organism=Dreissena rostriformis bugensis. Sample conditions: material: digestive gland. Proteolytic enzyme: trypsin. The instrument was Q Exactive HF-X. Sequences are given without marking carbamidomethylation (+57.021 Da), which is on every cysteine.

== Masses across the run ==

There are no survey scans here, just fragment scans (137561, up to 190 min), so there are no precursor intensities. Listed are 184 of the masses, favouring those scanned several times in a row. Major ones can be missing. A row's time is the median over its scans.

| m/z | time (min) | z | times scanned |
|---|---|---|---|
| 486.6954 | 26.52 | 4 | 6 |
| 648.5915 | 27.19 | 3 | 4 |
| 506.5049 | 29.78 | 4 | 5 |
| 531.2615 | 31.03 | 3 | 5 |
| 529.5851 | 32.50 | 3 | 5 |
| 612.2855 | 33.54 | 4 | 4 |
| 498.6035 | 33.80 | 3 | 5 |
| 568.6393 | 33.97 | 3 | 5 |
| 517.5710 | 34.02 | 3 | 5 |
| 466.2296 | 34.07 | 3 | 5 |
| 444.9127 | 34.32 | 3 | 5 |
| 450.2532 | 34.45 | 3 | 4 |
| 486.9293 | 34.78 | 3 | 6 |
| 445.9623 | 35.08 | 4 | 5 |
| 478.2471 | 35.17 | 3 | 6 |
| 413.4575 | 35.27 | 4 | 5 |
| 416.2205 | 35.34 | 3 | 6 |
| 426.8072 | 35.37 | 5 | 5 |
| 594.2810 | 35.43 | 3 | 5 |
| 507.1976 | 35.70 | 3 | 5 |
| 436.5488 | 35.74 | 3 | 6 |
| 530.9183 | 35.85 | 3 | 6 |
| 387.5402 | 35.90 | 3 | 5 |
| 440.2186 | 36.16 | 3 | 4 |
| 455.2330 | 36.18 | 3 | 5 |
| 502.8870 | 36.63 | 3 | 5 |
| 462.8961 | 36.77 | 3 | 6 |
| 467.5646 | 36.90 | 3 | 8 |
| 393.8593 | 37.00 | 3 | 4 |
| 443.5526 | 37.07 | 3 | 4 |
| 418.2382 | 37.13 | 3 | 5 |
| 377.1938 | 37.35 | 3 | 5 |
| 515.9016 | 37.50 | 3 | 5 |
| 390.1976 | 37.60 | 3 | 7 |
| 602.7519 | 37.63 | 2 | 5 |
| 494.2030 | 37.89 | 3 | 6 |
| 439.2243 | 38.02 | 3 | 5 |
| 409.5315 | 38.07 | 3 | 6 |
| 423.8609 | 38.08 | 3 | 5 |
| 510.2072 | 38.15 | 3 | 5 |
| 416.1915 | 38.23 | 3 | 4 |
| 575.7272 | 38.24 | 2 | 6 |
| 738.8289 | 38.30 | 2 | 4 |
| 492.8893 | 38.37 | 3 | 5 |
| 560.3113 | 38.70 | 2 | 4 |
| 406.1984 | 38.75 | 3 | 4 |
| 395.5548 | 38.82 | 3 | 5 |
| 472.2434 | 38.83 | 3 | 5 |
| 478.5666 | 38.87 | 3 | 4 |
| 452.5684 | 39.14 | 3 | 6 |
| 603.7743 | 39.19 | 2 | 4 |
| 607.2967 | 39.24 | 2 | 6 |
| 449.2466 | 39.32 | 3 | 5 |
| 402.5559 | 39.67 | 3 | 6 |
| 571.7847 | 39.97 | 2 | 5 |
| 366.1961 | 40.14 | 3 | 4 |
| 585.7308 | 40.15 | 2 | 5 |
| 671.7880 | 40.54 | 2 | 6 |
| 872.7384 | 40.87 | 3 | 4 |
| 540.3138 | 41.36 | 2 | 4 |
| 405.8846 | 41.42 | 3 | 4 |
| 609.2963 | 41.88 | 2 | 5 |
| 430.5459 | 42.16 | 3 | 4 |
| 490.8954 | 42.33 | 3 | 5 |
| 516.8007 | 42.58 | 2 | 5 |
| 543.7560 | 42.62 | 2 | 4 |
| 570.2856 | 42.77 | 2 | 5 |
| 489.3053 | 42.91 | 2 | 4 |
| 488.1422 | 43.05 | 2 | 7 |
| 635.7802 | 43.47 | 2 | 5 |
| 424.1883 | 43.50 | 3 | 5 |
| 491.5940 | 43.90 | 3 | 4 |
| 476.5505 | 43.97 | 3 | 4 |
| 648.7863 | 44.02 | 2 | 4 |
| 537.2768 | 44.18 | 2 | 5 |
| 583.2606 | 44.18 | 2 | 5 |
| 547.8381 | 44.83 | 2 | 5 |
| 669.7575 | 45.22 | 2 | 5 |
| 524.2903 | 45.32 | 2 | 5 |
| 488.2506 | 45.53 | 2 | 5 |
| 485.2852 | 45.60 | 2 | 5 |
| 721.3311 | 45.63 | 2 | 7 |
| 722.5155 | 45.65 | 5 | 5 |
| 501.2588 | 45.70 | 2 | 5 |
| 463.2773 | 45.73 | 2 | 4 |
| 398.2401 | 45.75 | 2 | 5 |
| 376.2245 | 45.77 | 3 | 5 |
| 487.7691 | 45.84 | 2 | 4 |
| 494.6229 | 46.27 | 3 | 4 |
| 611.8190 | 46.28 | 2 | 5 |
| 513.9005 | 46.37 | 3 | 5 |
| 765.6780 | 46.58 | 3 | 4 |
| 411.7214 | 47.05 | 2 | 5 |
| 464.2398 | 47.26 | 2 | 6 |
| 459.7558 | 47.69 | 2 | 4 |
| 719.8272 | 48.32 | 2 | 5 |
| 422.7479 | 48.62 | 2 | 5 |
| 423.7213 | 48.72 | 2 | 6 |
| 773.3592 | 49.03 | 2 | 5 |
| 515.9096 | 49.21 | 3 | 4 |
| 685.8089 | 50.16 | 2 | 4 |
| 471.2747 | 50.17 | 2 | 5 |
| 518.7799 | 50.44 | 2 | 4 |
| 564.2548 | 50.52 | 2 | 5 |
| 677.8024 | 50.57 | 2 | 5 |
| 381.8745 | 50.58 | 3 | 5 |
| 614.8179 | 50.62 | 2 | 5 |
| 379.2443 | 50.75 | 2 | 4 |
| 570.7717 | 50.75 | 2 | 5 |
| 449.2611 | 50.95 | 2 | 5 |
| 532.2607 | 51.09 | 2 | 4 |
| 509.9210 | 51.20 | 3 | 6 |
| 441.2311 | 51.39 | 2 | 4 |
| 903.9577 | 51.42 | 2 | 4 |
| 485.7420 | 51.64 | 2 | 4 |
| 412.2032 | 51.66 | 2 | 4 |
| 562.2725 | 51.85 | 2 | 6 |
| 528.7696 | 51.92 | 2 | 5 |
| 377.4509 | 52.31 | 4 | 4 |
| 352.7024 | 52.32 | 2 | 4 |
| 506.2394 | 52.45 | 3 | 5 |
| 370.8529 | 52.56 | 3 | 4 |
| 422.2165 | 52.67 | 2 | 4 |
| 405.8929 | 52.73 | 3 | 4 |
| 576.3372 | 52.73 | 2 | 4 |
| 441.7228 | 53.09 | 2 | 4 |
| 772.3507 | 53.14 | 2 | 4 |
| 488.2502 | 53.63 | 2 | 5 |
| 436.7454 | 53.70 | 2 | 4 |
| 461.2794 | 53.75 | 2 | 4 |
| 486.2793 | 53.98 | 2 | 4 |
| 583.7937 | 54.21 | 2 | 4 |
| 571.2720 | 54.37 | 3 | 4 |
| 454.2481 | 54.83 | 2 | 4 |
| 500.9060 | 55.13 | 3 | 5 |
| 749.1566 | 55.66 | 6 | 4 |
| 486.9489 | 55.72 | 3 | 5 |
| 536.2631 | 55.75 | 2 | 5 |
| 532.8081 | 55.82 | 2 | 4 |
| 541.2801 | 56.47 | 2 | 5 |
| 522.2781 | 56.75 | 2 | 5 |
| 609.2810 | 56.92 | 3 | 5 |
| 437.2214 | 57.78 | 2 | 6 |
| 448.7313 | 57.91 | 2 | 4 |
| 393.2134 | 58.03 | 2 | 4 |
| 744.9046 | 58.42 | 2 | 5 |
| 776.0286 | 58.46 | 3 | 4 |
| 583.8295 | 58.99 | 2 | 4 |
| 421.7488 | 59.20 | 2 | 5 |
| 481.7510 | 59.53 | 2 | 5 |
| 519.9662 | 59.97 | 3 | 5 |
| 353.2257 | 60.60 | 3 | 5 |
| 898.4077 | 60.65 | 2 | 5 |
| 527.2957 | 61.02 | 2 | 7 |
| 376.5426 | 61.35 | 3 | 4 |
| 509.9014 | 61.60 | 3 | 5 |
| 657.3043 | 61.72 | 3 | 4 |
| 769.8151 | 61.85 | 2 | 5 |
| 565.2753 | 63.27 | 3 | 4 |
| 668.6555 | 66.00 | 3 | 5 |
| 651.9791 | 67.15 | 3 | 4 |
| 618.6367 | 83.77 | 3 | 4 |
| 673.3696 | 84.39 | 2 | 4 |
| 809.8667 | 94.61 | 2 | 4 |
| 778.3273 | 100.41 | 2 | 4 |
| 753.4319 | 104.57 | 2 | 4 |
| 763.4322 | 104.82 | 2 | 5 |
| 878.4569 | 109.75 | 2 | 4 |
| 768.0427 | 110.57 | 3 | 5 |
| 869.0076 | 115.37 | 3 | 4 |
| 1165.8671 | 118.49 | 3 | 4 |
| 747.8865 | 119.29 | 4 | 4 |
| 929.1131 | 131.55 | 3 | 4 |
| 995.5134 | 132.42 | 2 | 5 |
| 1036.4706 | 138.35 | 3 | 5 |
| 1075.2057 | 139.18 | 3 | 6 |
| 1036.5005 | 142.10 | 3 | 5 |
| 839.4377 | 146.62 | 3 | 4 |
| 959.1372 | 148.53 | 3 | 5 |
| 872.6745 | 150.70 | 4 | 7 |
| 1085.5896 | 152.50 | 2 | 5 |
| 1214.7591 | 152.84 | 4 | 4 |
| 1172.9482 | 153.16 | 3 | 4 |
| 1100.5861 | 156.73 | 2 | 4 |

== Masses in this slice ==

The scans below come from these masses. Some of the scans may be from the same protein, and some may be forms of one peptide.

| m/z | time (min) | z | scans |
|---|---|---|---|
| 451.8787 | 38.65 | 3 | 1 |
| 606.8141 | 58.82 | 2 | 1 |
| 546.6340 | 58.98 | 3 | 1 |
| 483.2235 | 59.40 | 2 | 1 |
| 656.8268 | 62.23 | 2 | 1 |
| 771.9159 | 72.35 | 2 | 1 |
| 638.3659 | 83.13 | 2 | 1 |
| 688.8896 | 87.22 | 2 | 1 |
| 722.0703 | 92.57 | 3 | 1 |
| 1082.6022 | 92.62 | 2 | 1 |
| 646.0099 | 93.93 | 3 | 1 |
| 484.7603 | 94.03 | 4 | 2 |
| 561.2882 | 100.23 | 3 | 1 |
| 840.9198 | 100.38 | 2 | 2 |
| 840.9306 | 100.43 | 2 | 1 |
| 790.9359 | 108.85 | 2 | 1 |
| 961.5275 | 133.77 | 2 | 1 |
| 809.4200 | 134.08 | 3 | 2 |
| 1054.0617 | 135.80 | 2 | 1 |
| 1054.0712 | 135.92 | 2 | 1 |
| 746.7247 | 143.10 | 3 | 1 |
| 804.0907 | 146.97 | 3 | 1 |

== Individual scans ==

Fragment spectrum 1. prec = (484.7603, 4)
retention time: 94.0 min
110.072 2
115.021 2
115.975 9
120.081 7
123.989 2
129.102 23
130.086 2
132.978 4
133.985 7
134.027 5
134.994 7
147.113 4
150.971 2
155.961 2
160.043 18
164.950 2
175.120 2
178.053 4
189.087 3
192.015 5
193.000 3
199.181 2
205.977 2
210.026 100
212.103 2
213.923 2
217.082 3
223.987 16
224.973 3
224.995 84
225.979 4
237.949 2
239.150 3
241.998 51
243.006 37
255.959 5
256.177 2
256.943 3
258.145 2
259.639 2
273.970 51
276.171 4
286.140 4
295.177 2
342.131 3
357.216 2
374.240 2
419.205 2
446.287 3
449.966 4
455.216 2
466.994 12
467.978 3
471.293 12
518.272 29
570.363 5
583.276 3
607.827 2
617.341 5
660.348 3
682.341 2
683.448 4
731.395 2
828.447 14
Plausible peptides:
  VRFDVSEFKPDEIQVK (fairly high, 90%)
Matched peaks: 120.081: b2-NH3++ | 129.102: y1-H2O | 130.086: y1-NH3 | 147.113: y1 | 239.150: b2-NH3 | 256.177: b2 | 259.639: b4++ | 357.216: y3-NH3 | 374.240: y3 | 518.272: b4 | 607.827: y10-H2O++ | 617.341: b5 | 660.348: y11++ | 731.395: y6 | 828.447: y7

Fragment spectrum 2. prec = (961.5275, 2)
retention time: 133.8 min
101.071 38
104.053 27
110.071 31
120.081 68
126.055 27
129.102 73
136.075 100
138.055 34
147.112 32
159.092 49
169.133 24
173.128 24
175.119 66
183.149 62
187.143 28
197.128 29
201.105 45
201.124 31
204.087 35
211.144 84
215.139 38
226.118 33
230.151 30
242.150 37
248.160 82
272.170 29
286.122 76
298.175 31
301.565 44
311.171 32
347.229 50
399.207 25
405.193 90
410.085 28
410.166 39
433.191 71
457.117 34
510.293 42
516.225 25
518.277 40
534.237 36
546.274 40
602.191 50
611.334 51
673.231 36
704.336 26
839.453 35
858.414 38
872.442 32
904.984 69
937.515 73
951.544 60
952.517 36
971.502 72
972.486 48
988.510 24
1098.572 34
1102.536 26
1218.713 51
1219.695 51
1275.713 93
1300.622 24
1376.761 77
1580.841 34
Plausible peptides:
  IPMGFTGPAVLQVTYVTK (high, 99%)
Matched peaks: 101.071: immonium Q | 104.053: immonium M | 120.081: immonium F | 129.102: y1-H2O | 136.075: immonium Y | 147.112: y1 | 173.128: internal VT-CO | 183.149: a2 | 201.124: internal VT | 211.144: b2 | 226.118: internal GPA | 230.151: y2-H2O | 242.150: internal LQ | 248.160: y2 | 286.122: internal PMG | 347.229: y3 | 399.207: b4 | 433.191: internal PMGF | 510.293: y4 | 518.277: a5 | 534.237: internal PMGFT | 546.274: b5 | 611.334: y5 | 704.336: b7 | 872.442: b9 | 904.984: y17++ | 951.544: y8 | 952.517: precursor-H2O++ | 971.502: b10 | 1218.713: y11 | 1275.713: y12 | 1376.761: y13 | 1580.841: y15

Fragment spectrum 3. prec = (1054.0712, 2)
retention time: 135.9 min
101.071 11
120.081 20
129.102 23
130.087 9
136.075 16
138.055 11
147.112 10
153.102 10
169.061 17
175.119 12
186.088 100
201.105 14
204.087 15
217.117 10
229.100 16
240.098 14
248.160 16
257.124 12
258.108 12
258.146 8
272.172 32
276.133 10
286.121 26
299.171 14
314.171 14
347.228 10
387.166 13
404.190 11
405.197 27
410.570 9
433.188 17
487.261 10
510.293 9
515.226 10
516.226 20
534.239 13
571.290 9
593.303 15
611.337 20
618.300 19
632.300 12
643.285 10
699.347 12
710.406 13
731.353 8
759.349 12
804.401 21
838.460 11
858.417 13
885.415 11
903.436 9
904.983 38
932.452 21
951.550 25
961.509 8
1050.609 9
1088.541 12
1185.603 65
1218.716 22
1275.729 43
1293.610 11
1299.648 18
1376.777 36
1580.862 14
Relative to scan 2, the neutral mass is about 185.09 Da heavier. Recurring here: that scan's y4, y5, y8, y11, y12, y13, y15 and y17++. Shifted by that mass: that scan's b5 to 731.353 (b7 here).
Plausible peptides:
  GQIPMGFTGPAVLQVTYVTK (high, 99%)
Matched peaks: 101.071: immonium Q | 120.081: immonium F | 129.102: y1-H2O | 130.087: y1-NH3 | 136.075: immonium Y | 147.112: y1 | 169.061: b2-NH3 | 186.088: b2 | 201.105: internal PM-CO | 229.100: internal PM | 248.160: y2 | 286.121: internal PMG | 299.171: b3 | 347.228: y3 | 433.188: internal PMGF | 510.293: y4 | 534.239: internal PMGFT | 611.337: y5 | 710.406: y6 | 731.353: b7 | 838.460: y7 | 904.983: y17++ | 951.550: y8 | 1050.609: y9 | 1218.716: y11 | 1275.729: y12 | 1376.777: y13 | 1580.862: y15

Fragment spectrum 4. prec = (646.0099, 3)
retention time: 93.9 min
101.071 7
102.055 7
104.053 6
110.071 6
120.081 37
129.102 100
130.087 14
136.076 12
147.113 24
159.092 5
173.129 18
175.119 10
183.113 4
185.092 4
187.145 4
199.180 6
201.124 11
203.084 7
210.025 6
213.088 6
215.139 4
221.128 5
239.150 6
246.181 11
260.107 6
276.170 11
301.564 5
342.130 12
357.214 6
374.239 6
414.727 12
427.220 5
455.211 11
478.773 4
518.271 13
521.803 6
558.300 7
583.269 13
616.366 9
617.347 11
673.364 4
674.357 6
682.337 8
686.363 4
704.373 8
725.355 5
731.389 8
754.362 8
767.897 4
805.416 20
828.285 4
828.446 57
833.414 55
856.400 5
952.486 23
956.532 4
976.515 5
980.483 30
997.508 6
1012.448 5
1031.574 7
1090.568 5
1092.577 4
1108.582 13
The same neutral mass as scan 1, in a different charge state and at about the same time. The peaks in common include that scan's b4, b5, y1, y3, y6 and y7.
Plausible peptides:
  VRFDVSEFKPDEIQVK (high, 99%)
Matched peaks: 101.071: immonium Q | 102.055: immonium E | 120.081: b2-NH3++ | 129.102: y1-H2O | 130.087: y1-NH3 | 147.113: y1 | 185.092: internal PD-CO | 213.088: internal PD | 239.150: b2-NH3 | 246.181: y2 | 276.170: internal FK | 342.130: internal PDE | 357.214: y3-NH3 | 374.239: y3 | 414.727: y7++ | 455.211: internal PDEI | 478.773: y8++ | 518.271: b4 | 583.269: internal PDEIQ | 616.366: y5 | 617.347: b5 | 682.337: internal PDEIQV | 686.363: b6-H2O | 704.373: b6 | 725.355: b12++ | 731.389: y6 | 805.416: a7 | 828.446: y7 | 833.414: b7 | 952.486: a8 | 956.532: y8 | 980.483: b8 | 1090.568: b9-H2O | 1108.582: b9

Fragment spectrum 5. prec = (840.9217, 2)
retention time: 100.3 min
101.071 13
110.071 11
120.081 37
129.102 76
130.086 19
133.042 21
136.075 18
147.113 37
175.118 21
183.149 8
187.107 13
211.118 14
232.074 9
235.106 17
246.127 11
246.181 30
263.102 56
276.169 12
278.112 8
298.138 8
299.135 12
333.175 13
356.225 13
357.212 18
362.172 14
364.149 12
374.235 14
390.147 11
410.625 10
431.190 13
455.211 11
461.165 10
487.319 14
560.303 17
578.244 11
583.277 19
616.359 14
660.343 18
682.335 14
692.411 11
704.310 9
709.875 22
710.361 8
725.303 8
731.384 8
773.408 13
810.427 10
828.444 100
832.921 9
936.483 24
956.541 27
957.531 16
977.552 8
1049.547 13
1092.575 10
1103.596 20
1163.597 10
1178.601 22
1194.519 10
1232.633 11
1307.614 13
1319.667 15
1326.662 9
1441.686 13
Relative to scan 4, this peptide measures about 255.18 Da lighter. The peaks in common include scan 4's y1, y2, y3, y5, y6, y7 and y8. Shifted by that mass: that scan's b5 to 362.172 (b3 here), b7 to 578.244 (b5 here), b8 to 725.303 (b6 here).
Plausible peptides:
  FDVSEFKPDEIQVK (fairly high, 90%)
Matched peaks: 101.071: immonium Q | 120.081: immonium F | 129.102: y1-H2O | 130.086: y1-NH3 | 147.113: y1 | 187.107: internal VS | 235.106: a2 | 246.181: y2 | 263.102: b2 | 276.169: internal FK | 356.225: y3-H2O | 357.212: y3-NH3 | 362.172: b3 | 364.149: internal SEF | 374.235: y3 | 431.190: b4-H2O | 455.211: internal PDEI | 487.319: y4 | 578.244: b5 | 616.359: y5 | 660.343: y11++ | 682.335: internal PDEIQV | 709.875: y12++ | 725.303: b6 | 731.384: y6 | 810.427: y7-H2O | 828.444: y7 | 956.541: y8 | 1103.596: y9 | 1194.519: b10 | 1232.633: y10 | 1307.614: b11 | 1319.667: y11

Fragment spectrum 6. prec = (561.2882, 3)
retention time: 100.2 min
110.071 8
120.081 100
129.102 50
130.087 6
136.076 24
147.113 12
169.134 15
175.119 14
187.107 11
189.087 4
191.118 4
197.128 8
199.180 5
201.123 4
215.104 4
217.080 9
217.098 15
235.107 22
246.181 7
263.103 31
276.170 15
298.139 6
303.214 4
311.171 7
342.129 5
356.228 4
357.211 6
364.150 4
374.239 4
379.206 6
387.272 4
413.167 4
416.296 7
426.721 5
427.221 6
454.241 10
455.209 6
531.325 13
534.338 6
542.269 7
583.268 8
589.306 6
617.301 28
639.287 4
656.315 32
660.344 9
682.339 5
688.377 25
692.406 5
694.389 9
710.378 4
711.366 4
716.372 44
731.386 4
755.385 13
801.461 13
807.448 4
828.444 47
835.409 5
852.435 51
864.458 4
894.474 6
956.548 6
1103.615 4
Plausible peptides:
  FDVSEFKPDEIQVK via the M+1 peak (high, 99%)
Matched peaks: 120.081: immonium F | 129.102: y1-H2O | 130.087: y1-NH3 | 147.113: y1 | 235.107: a2 | 246.181: y2 | 263.103: b2 | 342.129: internal PDE | 356.228: y3-H2O | 357.211: y3-NH3 | 364.150: internal SEF | 374.239: y3 | 583.268: internal PDEIQ | 660.344: y11++ | 682.339: internal PDEIQV | 731.386: y6 | 828.444: y7 | 956.548: y8 | 1103.615: y9

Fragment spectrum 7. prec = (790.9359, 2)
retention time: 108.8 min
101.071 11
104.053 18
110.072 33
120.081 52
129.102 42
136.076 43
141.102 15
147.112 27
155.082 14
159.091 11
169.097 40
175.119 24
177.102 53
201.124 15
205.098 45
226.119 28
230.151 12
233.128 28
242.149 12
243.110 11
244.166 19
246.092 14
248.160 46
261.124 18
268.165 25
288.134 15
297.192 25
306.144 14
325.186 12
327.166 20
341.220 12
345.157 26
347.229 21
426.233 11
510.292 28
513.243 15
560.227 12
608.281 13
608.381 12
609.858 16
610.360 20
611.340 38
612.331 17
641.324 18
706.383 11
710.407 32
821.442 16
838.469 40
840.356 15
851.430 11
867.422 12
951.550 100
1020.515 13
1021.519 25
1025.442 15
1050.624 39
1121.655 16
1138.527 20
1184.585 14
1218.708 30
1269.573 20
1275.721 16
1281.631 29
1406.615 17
Relative to scan 2, this peptide measures about 341.18 Da lighter. The peaks in common include scan 2's y1, y2, y3, y4, y5, y8, y11 and y12. Moved by the same mass: that scan's b5 to 205.098 (b2 here).
Plausible peptides:
  GFTGPAVLQVTYVTK (high, 99%)
Matched peaks: 101.071: immonium Q | 120.081: immonium F | 129.102: y1-H2O | 136.076: immonium Y | 141.102: internal PA-CO | 147.112: y1 | 155.082: internal GP | 169.097: internal PA | 177.102: a2 | 201.124: internal VT | 205.098: b2 | 226.119: internal GPA | 230.151: y2-H2O | 242.149: internal LQ | 248.160: y2 | 268.165: internal PAV | 288.134: b3-H2O | 306.144: b3 | 325.186: internal GPAV | 327.166: internal TGPA | 341.220: internal VLQ | 345.157: b4-H2O | 347.229: y3 | 510.292: y4 | 513.243: b6-H2O | 609.858: y11++ | 610.360: y11++ 13C | 611.340: y5 | 710.407: y6 | 821.442: y7-NH3 | 838.469: y7 | 951.550: y8 | 1050.624: y9 | 1121.655: y10 | 1218.708: y11 | 1275.721: y12

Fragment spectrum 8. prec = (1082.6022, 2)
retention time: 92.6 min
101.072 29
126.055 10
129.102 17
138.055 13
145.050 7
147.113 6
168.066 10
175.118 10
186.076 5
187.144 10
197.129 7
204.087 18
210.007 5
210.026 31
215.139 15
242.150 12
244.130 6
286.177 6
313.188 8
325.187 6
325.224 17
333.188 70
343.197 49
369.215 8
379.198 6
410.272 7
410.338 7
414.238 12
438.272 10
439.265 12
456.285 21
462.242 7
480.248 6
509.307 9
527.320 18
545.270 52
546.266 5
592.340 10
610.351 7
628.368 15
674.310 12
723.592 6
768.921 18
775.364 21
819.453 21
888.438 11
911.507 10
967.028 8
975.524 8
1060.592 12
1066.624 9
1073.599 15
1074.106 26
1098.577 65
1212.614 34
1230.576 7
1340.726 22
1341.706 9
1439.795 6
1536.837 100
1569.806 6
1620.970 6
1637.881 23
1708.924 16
Plausible peptides:
  TLQLATPVKNPIITEPDGTR (high, 99%)
Matched peaks: 101.072: immonium Q | 175.118: y1 | 187.144: a2 | 197.129: b2-H2O | 215.139: b2 | 242.150: internal LQ | 286.177: internal LAT | 313.188: internal QLA | 325.187: b3-H2O | 325.224: internal PVK | 333.188: y3 | 343.197: b3 | 369.215: internal ATPV | 438.272: b4-H2O | 439.265: internal PVKN | 456.285: b4 | 509.307: b5-H2O | 527.320: b5 | 545.270: y5 | 610.351: b6-H2O | 628.368: b6 | 674.310: y6 | 768.921: y14++ | 775.364: y7 | 819.453: y15++ | 888.438: y8 | 911.507: y17++ | 967.028: y18-NH3++ | 975.524: y18++ | 1066.624: b10 | 1073.599: precursor-H2O++ | 1074.106: precursor-NH3++ | 1098.577: y10 | 1212.614: y11 | 1340.726: y12 | 1439.795: y13 | 1536.837: y14 | 1637.881: y15 | 1708.924: y16

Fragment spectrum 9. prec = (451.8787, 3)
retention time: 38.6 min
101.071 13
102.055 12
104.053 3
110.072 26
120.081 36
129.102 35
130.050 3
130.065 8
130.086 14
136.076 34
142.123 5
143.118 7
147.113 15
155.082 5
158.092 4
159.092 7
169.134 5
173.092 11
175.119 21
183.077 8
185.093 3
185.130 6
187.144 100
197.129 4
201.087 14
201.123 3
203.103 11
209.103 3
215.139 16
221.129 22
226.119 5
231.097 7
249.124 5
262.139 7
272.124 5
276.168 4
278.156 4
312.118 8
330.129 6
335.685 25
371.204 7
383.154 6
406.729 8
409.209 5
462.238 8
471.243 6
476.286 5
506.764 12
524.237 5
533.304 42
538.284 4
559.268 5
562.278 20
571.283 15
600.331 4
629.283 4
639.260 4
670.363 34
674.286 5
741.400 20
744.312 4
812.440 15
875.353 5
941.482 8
Plausible peptides:
  KREWNDDFDK via the M+1 peak (fairly high, 90%)
Matched peaks: 102.055: immonium E | 120.081: immonium F | 129.102: y1-H2O | 130.086: y1-NH3 | 147.113: y1 | 159.092: immonium W | 262.139: y2 | 409.209: y3 | 524.237: y4 | 600.331: b4 | 639.260: y5

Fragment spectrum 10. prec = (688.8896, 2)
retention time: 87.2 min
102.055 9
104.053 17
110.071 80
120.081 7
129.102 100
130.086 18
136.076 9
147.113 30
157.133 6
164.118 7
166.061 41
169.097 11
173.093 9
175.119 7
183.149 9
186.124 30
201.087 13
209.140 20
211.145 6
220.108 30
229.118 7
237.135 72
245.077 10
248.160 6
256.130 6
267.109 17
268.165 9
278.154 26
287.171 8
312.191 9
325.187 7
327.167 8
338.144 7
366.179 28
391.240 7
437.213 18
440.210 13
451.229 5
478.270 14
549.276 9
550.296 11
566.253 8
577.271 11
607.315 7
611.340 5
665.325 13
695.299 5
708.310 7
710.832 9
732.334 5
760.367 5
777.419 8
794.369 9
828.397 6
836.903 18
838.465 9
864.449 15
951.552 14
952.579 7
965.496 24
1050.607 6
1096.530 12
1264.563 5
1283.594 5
Relative to scan 7, the neutral mass is about 204.09 Da lighter. Shared peaks include that scan's y1, y2, y5, y7 and y8.
Plausible peptides:
  TGPAVLQVTYVTK (fairly high, 90%)
Matched peaks: 129.102: y1-H2O | 130.086: y1-NH3 | 136.076: immonium Y | 147.113: y1 | 248.160: y2 | 256.130: b3 | 327.167: b4 | 611.340: y5 | 838.465: y7 | 951.552: y8

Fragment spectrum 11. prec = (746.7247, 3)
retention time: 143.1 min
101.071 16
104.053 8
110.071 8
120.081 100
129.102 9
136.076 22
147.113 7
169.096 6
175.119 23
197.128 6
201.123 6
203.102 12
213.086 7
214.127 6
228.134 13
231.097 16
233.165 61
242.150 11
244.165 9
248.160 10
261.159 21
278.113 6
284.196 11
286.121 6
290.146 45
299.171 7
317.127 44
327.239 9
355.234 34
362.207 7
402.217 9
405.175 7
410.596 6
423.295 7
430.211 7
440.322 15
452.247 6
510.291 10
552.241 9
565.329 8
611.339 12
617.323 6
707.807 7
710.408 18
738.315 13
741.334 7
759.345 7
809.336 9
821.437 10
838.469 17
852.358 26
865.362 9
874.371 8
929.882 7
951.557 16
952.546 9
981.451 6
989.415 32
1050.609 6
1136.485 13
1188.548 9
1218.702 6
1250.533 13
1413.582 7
Against scan 3, the neutral mass is about 131.02 Da heavier. The peaks in common include that scan's y2, y4, y5, y6, y7, y8, y9 and y11.
Plausible peptides:
  MGQIPMGFTGPAVLQVTYVTK (high, 99%)
Matched peaks: 101.071: immonium Q | 104.053: immonium M | 120.081: immonium F | 129.102: y1-H2O | 136.076: immonium Y | 147.113: y1 | 248.160: y2 | 284.196: internal AVL | 286.121: internal PMG | 299.171: internal GQI | 317.127: b3 | 402.217: a4 | 430.211: b4 | 510.291: y4 | 611.339: y5 | 710.408: y6 | 821.437: y7-NH3 | 838.469: y7 | 951.557: y8 | 1050.609: y9 | 1188.548: b12 | 1218.702: y11

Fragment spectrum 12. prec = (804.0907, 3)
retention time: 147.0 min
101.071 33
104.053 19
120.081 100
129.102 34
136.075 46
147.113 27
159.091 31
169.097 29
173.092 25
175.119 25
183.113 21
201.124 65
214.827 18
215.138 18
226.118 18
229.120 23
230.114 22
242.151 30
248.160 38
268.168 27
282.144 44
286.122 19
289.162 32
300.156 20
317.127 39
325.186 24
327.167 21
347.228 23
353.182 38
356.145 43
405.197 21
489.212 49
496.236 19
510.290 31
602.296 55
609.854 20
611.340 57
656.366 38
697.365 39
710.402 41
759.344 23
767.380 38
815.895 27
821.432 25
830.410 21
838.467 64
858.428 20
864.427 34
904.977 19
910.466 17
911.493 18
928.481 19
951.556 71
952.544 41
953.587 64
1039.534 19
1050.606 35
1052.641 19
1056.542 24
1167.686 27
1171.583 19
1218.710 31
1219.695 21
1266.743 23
Against scan 11, this peptide measures about 172.10 Da heavier. The peaks in common include that scan's y2, y4, y5, y6, y7, y8, y9 and y11. Moved by the same mass: scan 11's b4 to 602.296 (b6 here).
Plausible peptides:
  TAMGQIPMGFTGPAVLQVTYVTK (high, 99%)
Matched peaks: 101.071: immonium Q | 104.053: immonium M | 120.081: immonium F | 129.102: y1-H2O | 136.075: immonium Y | 147.113: y1 | 173.092: b2 | 226.118: internal GPA | 248.160: y2 | 286.122: b3-H2O | 317.127: internal MGQ | 325.186: internal GPAV | 327.167: internal TGPA | 347.228: y3 | 489.212: b5 | 510.290: y4 | 602.296: b6 | 609.854: y11++ | 611.340: y5 | 710.402: y6 | 821.432: y7-NH3 | 838.467: y7 | 904.977: y17++ | 951.556: y8 | 1050.606: y9 | 1218.710: y11

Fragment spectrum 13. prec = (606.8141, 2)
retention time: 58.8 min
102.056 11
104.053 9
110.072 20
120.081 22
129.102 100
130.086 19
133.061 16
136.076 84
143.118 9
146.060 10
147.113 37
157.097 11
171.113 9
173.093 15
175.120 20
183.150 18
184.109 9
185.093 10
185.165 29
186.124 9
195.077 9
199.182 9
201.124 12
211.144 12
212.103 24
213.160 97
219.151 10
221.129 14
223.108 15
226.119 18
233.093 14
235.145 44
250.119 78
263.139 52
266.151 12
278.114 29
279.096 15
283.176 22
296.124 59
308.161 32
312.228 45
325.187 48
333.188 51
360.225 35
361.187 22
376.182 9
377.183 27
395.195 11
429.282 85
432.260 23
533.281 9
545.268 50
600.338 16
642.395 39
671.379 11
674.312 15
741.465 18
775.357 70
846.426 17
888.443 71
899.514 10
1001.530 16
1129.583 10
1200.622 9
Compared with scan 8, the neutral mass is about 951.58 Da lighter. The peaks in common include scan 8's y1, y3, y5, y6, y7 and y8.
Plausible peptides:
  NPIITEPDGTR (high, 99%)
Matched peaks: 102.056: immonium E | 175.120: y1 | 184.109: a2 | 195.077: b2-NH3 | 212.103: b2 | 308.161: b3-NH3 | 325.187: b3 | 333.188: y3 | 545.268: y5 | 674.312: y6 | 775.357: y7 | 888.443: y8 | 1001.530: y9

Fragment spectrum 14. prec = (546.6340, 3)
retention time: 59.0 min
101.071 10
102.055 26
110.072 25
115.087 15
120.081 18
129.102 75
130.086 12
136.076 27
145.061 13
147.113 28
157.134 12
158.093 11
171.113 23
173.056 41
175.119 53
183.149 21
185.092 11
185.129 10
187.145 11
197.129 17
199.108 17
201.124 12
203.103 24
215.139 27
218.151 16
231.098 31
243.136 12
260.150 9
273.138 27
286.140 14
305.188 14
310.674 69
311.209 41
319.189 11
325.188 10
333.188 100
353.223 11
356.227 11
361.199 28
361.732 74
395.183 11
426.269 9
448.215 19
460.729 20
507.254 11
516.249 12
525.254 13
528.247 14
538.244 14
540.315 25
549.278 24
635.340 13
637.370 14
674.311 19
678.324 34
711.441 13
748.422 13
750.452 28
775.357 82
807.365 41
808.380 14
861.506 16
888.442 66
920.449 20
Relative to scan 13, this peptide measures about 425.27 Da heavier. Shared peaks include that scan's y1, y3, y6, y7 and y8. Moved by the same mass: scan 13's b2 to 637.370 (b6 here), b3 to 750.452 (b7 here).
Plausible peptides:
  TPVKNPIITEPDGTR (high, 99%)
Matched peaks: 102.055: immonium E | 158.093: y1-NH3 | 171.113: a2 | 175.119: y1 | 199.108: b2 | 273.138: y5++ | 310.674: b6-NH3++ | 319.189: b6++ | 325.188: internal NPI | 333.188: y3 | 426.269: b4 | 448.215: y4 | 528.247: y5-NH3 | 540.315: b5 | 637.370: b6 | 674.311: y6 | 750.452: b7 | 775.357: y7 | 888.442: y8

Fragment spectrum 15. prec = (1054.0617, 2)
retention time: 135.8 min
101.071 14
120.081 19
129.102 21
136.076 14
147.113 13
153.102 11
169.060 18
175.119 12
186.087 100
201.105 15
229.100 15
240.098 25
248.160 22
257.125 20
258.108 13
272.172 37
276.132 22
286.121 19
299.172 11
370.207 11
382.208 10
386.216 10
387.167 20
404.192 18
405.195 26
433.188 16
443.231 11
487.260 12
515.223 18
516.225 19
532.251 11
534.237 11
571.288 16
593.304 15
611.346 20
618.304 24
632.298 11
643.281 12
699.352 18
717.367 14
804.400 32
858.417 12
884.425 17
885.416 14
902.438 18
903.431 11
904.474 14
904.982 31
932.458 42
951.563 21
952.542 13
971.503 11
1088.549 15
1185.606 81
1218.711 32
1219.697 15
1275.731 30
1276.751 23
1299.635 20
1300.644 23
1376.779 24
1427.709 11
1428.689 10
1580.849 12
Same precursor as scan 3 and at about the same time. The peaks in common include scan 3's b3, y1, y2, y5, y11, y12, y13 and y17++.
Plausible peptides:
  GQIPMGFTGPAVLQVTYVTK (high, 99%)
Matched peaks: 101.071: immonium Q | 120.081: immonium F | 129.102: y1-H2O | 136.076: immonium Y | 147.113: y1 | 169.060: b2-NH3 | 186.087: b2 | 248.160: y2 | 286.121: internal PMG | 299.172: b3 | 433.188: internal PMGF | 534.237: internal PMGFT | 611.346: y5 | 904.982: y17++ | 1218.711: y11 | 1275.731: y12 | 1376.779: y13

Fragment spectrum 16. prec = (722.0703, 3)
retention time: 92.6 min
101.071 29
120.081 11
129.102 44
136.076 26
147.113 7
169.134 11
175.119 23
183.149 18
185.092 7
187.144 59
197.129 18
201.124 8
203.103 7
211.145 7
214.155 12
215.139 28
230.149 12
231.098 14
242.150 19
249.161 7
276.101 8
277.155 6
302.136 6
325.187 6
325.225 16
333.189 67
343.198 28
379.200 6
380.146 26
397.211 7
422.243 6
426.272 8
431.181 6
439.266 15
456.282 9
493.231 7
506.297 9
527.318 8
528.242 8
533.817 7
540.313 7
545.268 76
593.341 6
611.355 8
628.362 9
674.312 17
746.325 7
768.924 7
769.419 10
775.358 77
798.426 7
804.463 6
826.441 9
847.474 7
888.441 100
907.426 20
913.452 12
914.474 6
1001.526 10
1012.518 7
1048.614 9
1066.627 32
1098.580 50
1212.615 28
The same neutral mass as scan 8, in a different charge state and at about the same time. Recurring here: scan 8's y3, y5, y6, y7, y8, y10, y11 and y14++.
Plausible peptides:
  TLQLATPVKNPIITEPDGTR (high, 99%)
Matched peaks: 101.071: immonium Q | 175.119: y1 | 183.149: internal PI-CO | 187.144: a2 | 197.129: b2-H2O | 203.103: internal TE-CO | 211.145: internal PI | 214.155: internal LQ-CO | 215.139: b2 | 231.098: internal TE | 242.150: internal LQ | 325.187: b3-H2O | 325.225: internal PVK | 333.189: y3 | 343.198: b3 | 426.272: internal LQLA | 439.266: internal PVKN | 456.282: b4 | 527.318: b5 | 528.242: y5-NH3 | 533.817: b10++ | 545.268: y5 | 628.362: b6 | 674.312: y6 | 768.924: y14++ | 769.419: y14++ 13C | 775.358: y7 | 888.441: y8 | 1001.526: y9 | 1048.614: b10-H2O | 1066.627: b10 | 1098.580: y10 | 1212.615: y11

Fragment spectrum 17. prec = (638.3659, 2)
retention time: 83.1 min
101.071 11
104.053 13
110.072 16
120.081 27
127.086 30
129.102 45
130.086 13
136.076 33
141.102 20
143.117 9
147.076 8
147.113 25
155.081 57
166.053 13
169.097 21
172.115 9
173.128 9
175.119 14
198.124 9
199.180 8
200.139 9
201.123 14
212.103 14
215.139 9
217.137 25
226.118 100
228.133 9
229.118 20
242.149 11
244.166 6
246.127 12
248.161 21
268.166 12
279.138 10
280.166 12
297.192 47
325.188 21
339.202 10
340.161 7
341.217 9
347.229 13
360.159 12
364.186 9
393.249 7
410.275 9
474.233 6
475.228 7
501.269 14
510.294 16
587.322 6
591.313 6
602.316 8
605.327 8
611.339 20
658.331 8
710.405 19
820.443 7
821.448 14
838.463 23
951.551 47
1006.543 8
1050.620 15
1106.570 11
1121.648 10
Compared with scan 10, this peptide measures about 101.05 Da lighter. Recurring here: scan 10's y1, y2, y5, y7 and y8. Shifted by that mass: that scan's b3 to 155.081 (b2 here), b4 to 226.118 (b3 here).
Plausible peptides:
  GPAVLQVTYVTK (high, 99%)
Matched peaks: 101.071: immonium Q | 127.086: a2 | 129.102: y1-H2O | 130.086: y1-NH3 | 136.076: immonium Y | 141.102: internal PA-CO | 147.113: y1 | 155.081: b2 | 169.097: internal PA | 173.128: internal VT-CO | 198.124: a3 | 200.139: internal QV-CO | 201.123: internal VT | 226.118: b3 | 228.133: internal QV | 242.149: internal LQ | 248.161: y2 | 268.166: internal PAV | 297.192: a4 | 325.188: b4 | 341.217: internal VLQ | 347.229: y3 | 364.186: internal VTY | 510.294: y4 | 611.339: y5 | 710.405: y6 | 821.448: y7-NH3 | 838.463: y7 | 951.551: y8 | 1050.620: y9 | 1121.648: y10

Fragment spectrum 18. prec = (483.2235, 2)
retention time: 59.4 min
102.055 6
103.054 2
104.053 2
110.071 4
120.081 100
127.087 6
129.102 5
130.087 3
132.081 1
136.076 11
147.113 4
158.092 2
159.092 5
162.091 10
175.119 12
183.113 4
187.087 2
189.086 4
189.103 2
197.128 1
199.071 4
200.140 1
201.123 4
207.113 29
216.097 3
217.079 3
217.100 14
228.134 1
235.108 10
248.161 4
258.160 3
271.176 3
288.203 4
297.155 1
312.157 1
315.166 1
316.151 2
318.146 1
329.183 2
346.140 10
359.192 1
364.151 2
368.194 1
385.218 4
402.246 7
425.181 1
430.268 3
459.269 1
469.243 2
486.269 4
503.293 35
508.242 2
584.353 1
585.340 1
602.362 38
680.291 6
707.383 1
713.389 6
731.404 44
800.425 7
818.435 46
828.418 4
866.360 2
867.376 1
Plausible peptides:
  VWGDMETK (medium, 80%)
Matched peaks: 102.055: immonium E | 104.053: immonium M | 129.102: y1-H2O | 130.087: y1-NH3 | 147.113: y1 | 159.092: immonium W | 248.161: y2 | 258.160: a2 | 359.192: y3-H2O | 425.181: y7-NH3++ | 508.242: y4 | 680.291: y6 | 866.360: y7
Likely co-fragmented peptide: FSEVTNLR [z=2] - 175.119: y1 | 235.108: b2 | 288.203: y2 | 364.151: b3 | 402.246: y3 | 503.293: y4 | 602.362: y5 | 731.404: y6 | 818.435: y7

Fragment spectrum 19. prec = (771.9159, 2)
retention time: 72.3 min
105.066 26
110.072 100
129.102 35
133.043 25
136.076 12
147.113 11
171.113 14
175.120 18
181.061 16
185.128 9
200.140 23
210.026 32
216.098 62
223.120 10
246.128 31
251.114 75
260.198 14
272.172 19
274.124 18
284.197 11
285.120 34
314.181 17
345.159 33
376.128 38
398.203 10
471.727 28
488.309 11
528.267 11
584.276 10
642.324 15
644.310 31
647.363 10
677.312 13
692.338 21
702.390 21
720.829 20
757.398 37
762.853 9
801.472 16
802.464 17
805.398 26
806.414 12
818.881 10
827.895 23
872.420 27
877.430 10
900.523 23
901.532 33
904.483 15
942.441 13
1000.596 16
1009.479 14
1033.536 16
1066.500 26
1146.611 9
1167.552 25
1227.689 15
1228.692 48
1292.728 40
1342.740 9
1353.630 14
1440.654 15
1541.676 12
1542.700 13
Plausible peptides:
  [+42.0106]-AHPLSEHQIVELK (high, 99%)
Matched peaks: 110.072: immonium H | 129.102: y1-H2O | 147.113: y1 | 223.120: a2 | 251.114: b2 | 260.198: y2 | 471.727: b8++ | 488.309: y4 | 528.267: b9++ | 642.324: b11++ | 692.338: internal PLSEHQ | 942.441: b8 | 1292.728: y11
Likely co-fragmented peptide: AKNPMVVVGSAALQR [z=2] - 175.120: y1 | 200.140: b2 | 314.181: b3 | 702.390: y7 | 900.523: y9 | 1227.689: y12

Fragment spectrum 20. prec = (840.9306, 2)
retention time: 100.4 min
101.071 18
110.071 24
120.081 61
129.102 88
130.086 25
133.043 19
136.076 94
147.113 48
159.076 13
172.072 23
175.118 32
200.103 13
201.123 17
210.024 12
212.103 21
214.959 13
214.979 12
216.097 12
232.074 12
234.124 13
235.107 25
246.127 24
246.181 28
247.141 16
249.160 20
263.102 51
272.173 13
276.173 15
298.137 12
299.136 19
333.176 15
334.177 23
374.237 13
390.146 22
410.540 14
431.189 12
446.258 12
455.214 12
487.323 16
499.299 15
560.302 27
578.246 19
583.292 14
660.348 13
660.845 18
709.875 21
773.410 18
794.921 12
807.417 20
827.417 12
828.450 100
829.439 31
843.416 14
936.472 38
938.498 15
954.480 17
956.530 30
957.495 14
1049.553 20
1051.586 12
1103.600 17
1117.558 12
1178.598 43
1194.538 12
The same precursor as scan 5 and at about the same time. Shared peaks include that scan's y2, y3, y4, y7, y8, y9, y11++ and y12++.
Plausible peptides:
  FDVSEFKPDEIQVK (high, 99%)
Matched peaks: 101.071: immonium Q | 120.081: immonium F | 129.102: y1-H2O | 130.086: y1-NH3 | 147.113: y1 | 235.107: a2 | 246.181: y2 | 263.102: b2 | 334.177: a3 | 374.237: y3 | 431.189: b4-H2O | 455.214: internal PDEI | 487.323: y4 | 578.246: b5 | 660.348: y11++ | 660.845: y11++ 13C | 709.875: y12++ | 828.450: y7 | 956.530: y8 | 1103.600: y9 | 1194.538: b10

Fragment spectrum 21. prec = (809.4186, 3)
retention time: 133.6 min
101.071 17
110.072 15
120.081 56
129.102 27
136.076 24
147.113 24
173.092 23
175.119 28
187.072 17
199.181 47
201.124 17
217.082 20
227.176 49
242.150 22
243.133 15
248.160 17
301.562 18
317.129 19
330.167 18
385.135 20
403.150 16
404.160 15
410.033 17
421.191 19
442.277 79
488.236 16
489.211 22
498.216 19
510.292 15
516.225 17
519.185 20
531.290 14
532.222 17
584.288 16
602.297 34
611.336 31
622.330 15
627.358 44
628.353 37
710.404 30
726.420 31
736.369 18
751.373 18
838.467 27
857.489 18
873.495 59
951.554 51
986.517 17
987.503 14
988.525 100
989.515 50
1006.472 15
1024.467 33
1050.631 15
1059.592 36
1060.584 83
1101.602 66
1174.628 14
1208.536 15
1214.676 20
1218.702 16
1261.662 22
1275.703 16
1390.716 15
Compared with scan 12, the neutral mass is about 15.98 Da heavier. The peaks in common include scan 12's y1, y2, y4, y5, y6, y7, y8 and y11.
Plausible peptides:
  TAMGQIPM[+15.9949]GFTGPAVLQVTYVTK (fairly high, 85%)
  TAMGQIP[+15.9949]MGFTGPAVLQVTYVTK (very low, 15%)
Localization is not certain.
Matched peaks for the first candidate: 101.071: immonium Q | 120.081: immonium F | 129.102: y1-H2O | 136.076: immonium Y | 147.113: y1 | 173.092: b2 | 248.160: y2 | 317.129: internal MGQ | 489.211: b5 | 510.292: y4 | 584.288: b6-H2O | 602.297: b6 | 611.336: y5 | 710.404: y6 | 838.467: y7 | 951.554: y8 | 1050.631: y9 | 1208.536: b12 | 1218.702: y11

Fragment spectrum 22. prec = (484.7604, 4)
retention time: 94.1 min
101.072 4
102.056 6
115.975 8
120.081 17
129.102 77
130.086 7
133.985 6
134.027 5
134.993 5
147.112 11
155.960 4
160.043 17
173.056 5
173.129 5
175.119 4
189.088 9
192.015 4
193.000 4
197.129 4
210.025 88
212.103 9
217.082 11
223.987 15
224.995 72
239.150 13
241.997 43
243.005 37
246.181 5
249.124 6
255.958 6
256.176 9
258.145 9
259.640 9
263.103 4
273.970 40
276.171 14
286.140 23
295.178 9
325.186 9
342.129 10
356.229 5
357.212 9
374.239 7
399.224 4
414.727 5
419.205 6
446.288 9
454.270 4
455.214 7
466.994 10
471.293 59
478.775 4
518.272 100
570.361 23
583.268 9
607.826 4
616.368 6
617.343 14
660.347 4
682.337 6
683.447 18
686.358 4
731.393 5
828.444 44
Same precursor as scan 1 and at about the same time. Recurring here: scan 1's b4, b4++, b5, y1, y3, y6, y7 and y11++.
Plausible peptides:
  VRFDVSEFKPDEIQVK (high, 99%)
Matched peaks: 101.072: immonium Q | 102.056: immonium E | 120.081: b2-NH3++ | 129.102: y1-H2O | 130.086: y1-NH3 | 147.112: y1 | 239.150: b2-NH3 | 246.181: y2 | 256.176: b2 | 259.640: b4++ | 342.129: internal PDE | 356.229: y3-H2O | 357.212: y3-NH3 | 374.239: y3 | 414.727: y7++ | 419.205: internal RFD | 455.214: internal PDEI | 478.775: y8++ | 518.272: b4 | 583.268: internal PDEIQ | 607.826: y10-H2O++ | 616.368: y5 | 617.343: b5 | 660.347: y11++ | 682.337: internal PDEIQV | 686.358: b6-H2O | 731.393: y6 | 828.444: y7

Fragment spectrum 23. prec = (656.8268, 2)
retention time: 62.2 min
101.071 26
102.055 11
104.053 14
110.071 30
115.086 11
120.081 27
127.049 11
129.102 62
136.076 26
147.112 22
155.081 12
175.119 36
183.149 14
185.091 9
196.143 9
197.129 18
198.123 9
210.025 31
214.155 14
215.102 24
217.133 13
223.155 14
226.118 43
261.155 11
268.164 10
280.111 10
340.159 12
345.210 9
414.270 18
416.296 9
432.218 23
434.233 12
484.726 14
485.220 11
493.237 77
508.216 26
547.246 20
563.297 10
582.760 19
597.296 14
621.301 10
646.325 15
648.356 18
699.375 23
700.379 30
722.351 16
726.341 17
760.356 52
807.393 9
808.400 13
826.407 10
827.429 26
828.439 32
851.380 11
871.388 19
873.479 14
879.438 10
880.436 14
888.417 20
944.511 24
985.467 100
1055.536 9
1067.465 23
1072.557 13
Plausible peptides:
  VDIPQNVDQER (high, 99%)
Matched peaks: 101.071: immonium Q | 102.055: immonium E | 175.119: y1 | 215.102: b2 | 340.159: internal PQN | 432.218: y3 | 484.726: y8-NH3++ | 493.237: y8++ | 547.246: y4 | 760.356: y6 | 871.388: y7-NH3 | 888.417: y7 | 985.467: y8

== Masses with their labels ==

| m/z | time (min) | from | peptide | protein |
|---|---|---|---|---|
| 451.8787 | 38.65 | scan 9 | KREWNDDFDK via the M+1 peak | SHSP domain-containing protein (A0A9D4RWX0) |
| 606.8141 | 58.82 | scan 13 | NPIITEPDGTR | SHSP domain-containing protein (A0A9D4RWX0) |
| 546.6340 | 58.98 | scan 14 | TPVKNPIITEPDGTR | SHSP domain-containing protein (A0A9D4RWX0) |
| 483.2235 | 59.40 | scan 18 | VWGDMETK (uncertain) | SHSP domain-containing protein (A0A9D4RWX0), if the peptide is right |
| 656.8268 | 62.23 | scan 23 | VDIPQNVDQER | SHSP domain-containing protein (A0A9D4RWX0) |
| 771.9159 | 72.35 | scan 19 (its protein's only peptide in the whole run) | [+42.0106]-AHPLSEHQIVELK | EF-hand domain-containing protein (A0A9D4R2T8) (rests on one peptide) |
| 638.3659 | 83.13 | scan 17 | GPAVLQVTYVTK | Uncharacterized protein (A0A9D4LBC7) |
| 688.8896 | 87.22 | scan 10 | TGPAVLQVTYVTK | Uncharacterized protein (A0A9D4LBC7) |
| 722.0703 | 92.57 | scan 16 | TLQLATPVKNPIITEPDGTR | SHSP domain-containing protein (A0A9D4RWX0) |
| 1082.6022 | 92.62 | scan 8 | TLQLATPVKNPIITEPDGTR | SHSP domain-containing protein (A0A9D4RWX0) |
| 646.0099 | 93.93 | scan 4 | VRFDVSEFKPDEIQVK | SHSP domain-containing protein (A0A9D4RWX0) |
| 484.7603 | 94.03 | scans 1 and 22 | VRFDVSEFKPDEIQVK | SHSP domain-containing protein (A0A9D4RWX0) |
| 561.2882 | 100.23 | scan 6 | FDVSEFKPDEIQVK via the M+1 peak | SHSP domain-containing protein (A0A9D4RWX0) |
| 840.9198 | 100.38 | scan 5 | FDVSEFKPDEIQVK | SHSP domain-containing protein (A0A9D4RWX0) |
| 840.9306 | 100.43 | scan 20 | FDVSEFKPDEIQVK | SHSP domain-containing protein (A0A9D4RWX0) |
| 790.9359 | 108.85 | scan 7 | GFTGPAVLQVTYVTK | Uncharacterized protein (A0A9D4LBC7) |
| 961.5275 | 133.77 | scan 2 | IPMGFTGPAVLQVTYVTK | Uncharacterized protein (A0A9D4LBC7) |
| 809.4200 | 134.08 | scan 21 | TAMGQIPM[+15.9949]GFTGPAVLQVTYVTK (site uncertain) | Uncharacterized protein (A0A9D4LBC7) |
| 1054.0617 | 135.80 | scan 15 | GQIPMGFTGPAVLQVTYVTK | Uncharacterized protein (A0A9D4LBC7) |
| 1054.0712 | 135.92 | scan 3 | GQIPMGFTGPAVLQVTYVTK | Uncharacterized protein (A0A9D4LBC7) |
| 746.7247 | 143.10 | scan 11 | MGQIPMGFTGPAVLQVTYVTK | Uncharacterized protein (A0A9D4LBC7) |
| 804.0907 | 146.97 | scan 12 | TAMGQIPMGFTGPAVLQVTYVTK | Uncharacterized protein (A0A9D4LBC7) |

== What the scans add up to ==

- Scans 1, 4, 5, 6, 8, 9, 13, 14, 16, 20, 22 and 23: 7 peptides of SHSP domain-containing protein (DPMN_007994, A0A9D4RWX0, Dreissena polymorpha). These scans cover residues 36-45, 89-104, 133-143 and 187-206 of its 325 residues. Scan 18 may belong here too.
- Scans 2, 3, 7, 10, 11, 12, 15, 17 and 21: 7 peptides of Uncharacterized protein (DPMN_097920, A0A9D4LBC7, Dreissena polymorpha). These scans cover residues 115-137 of its 154 residues.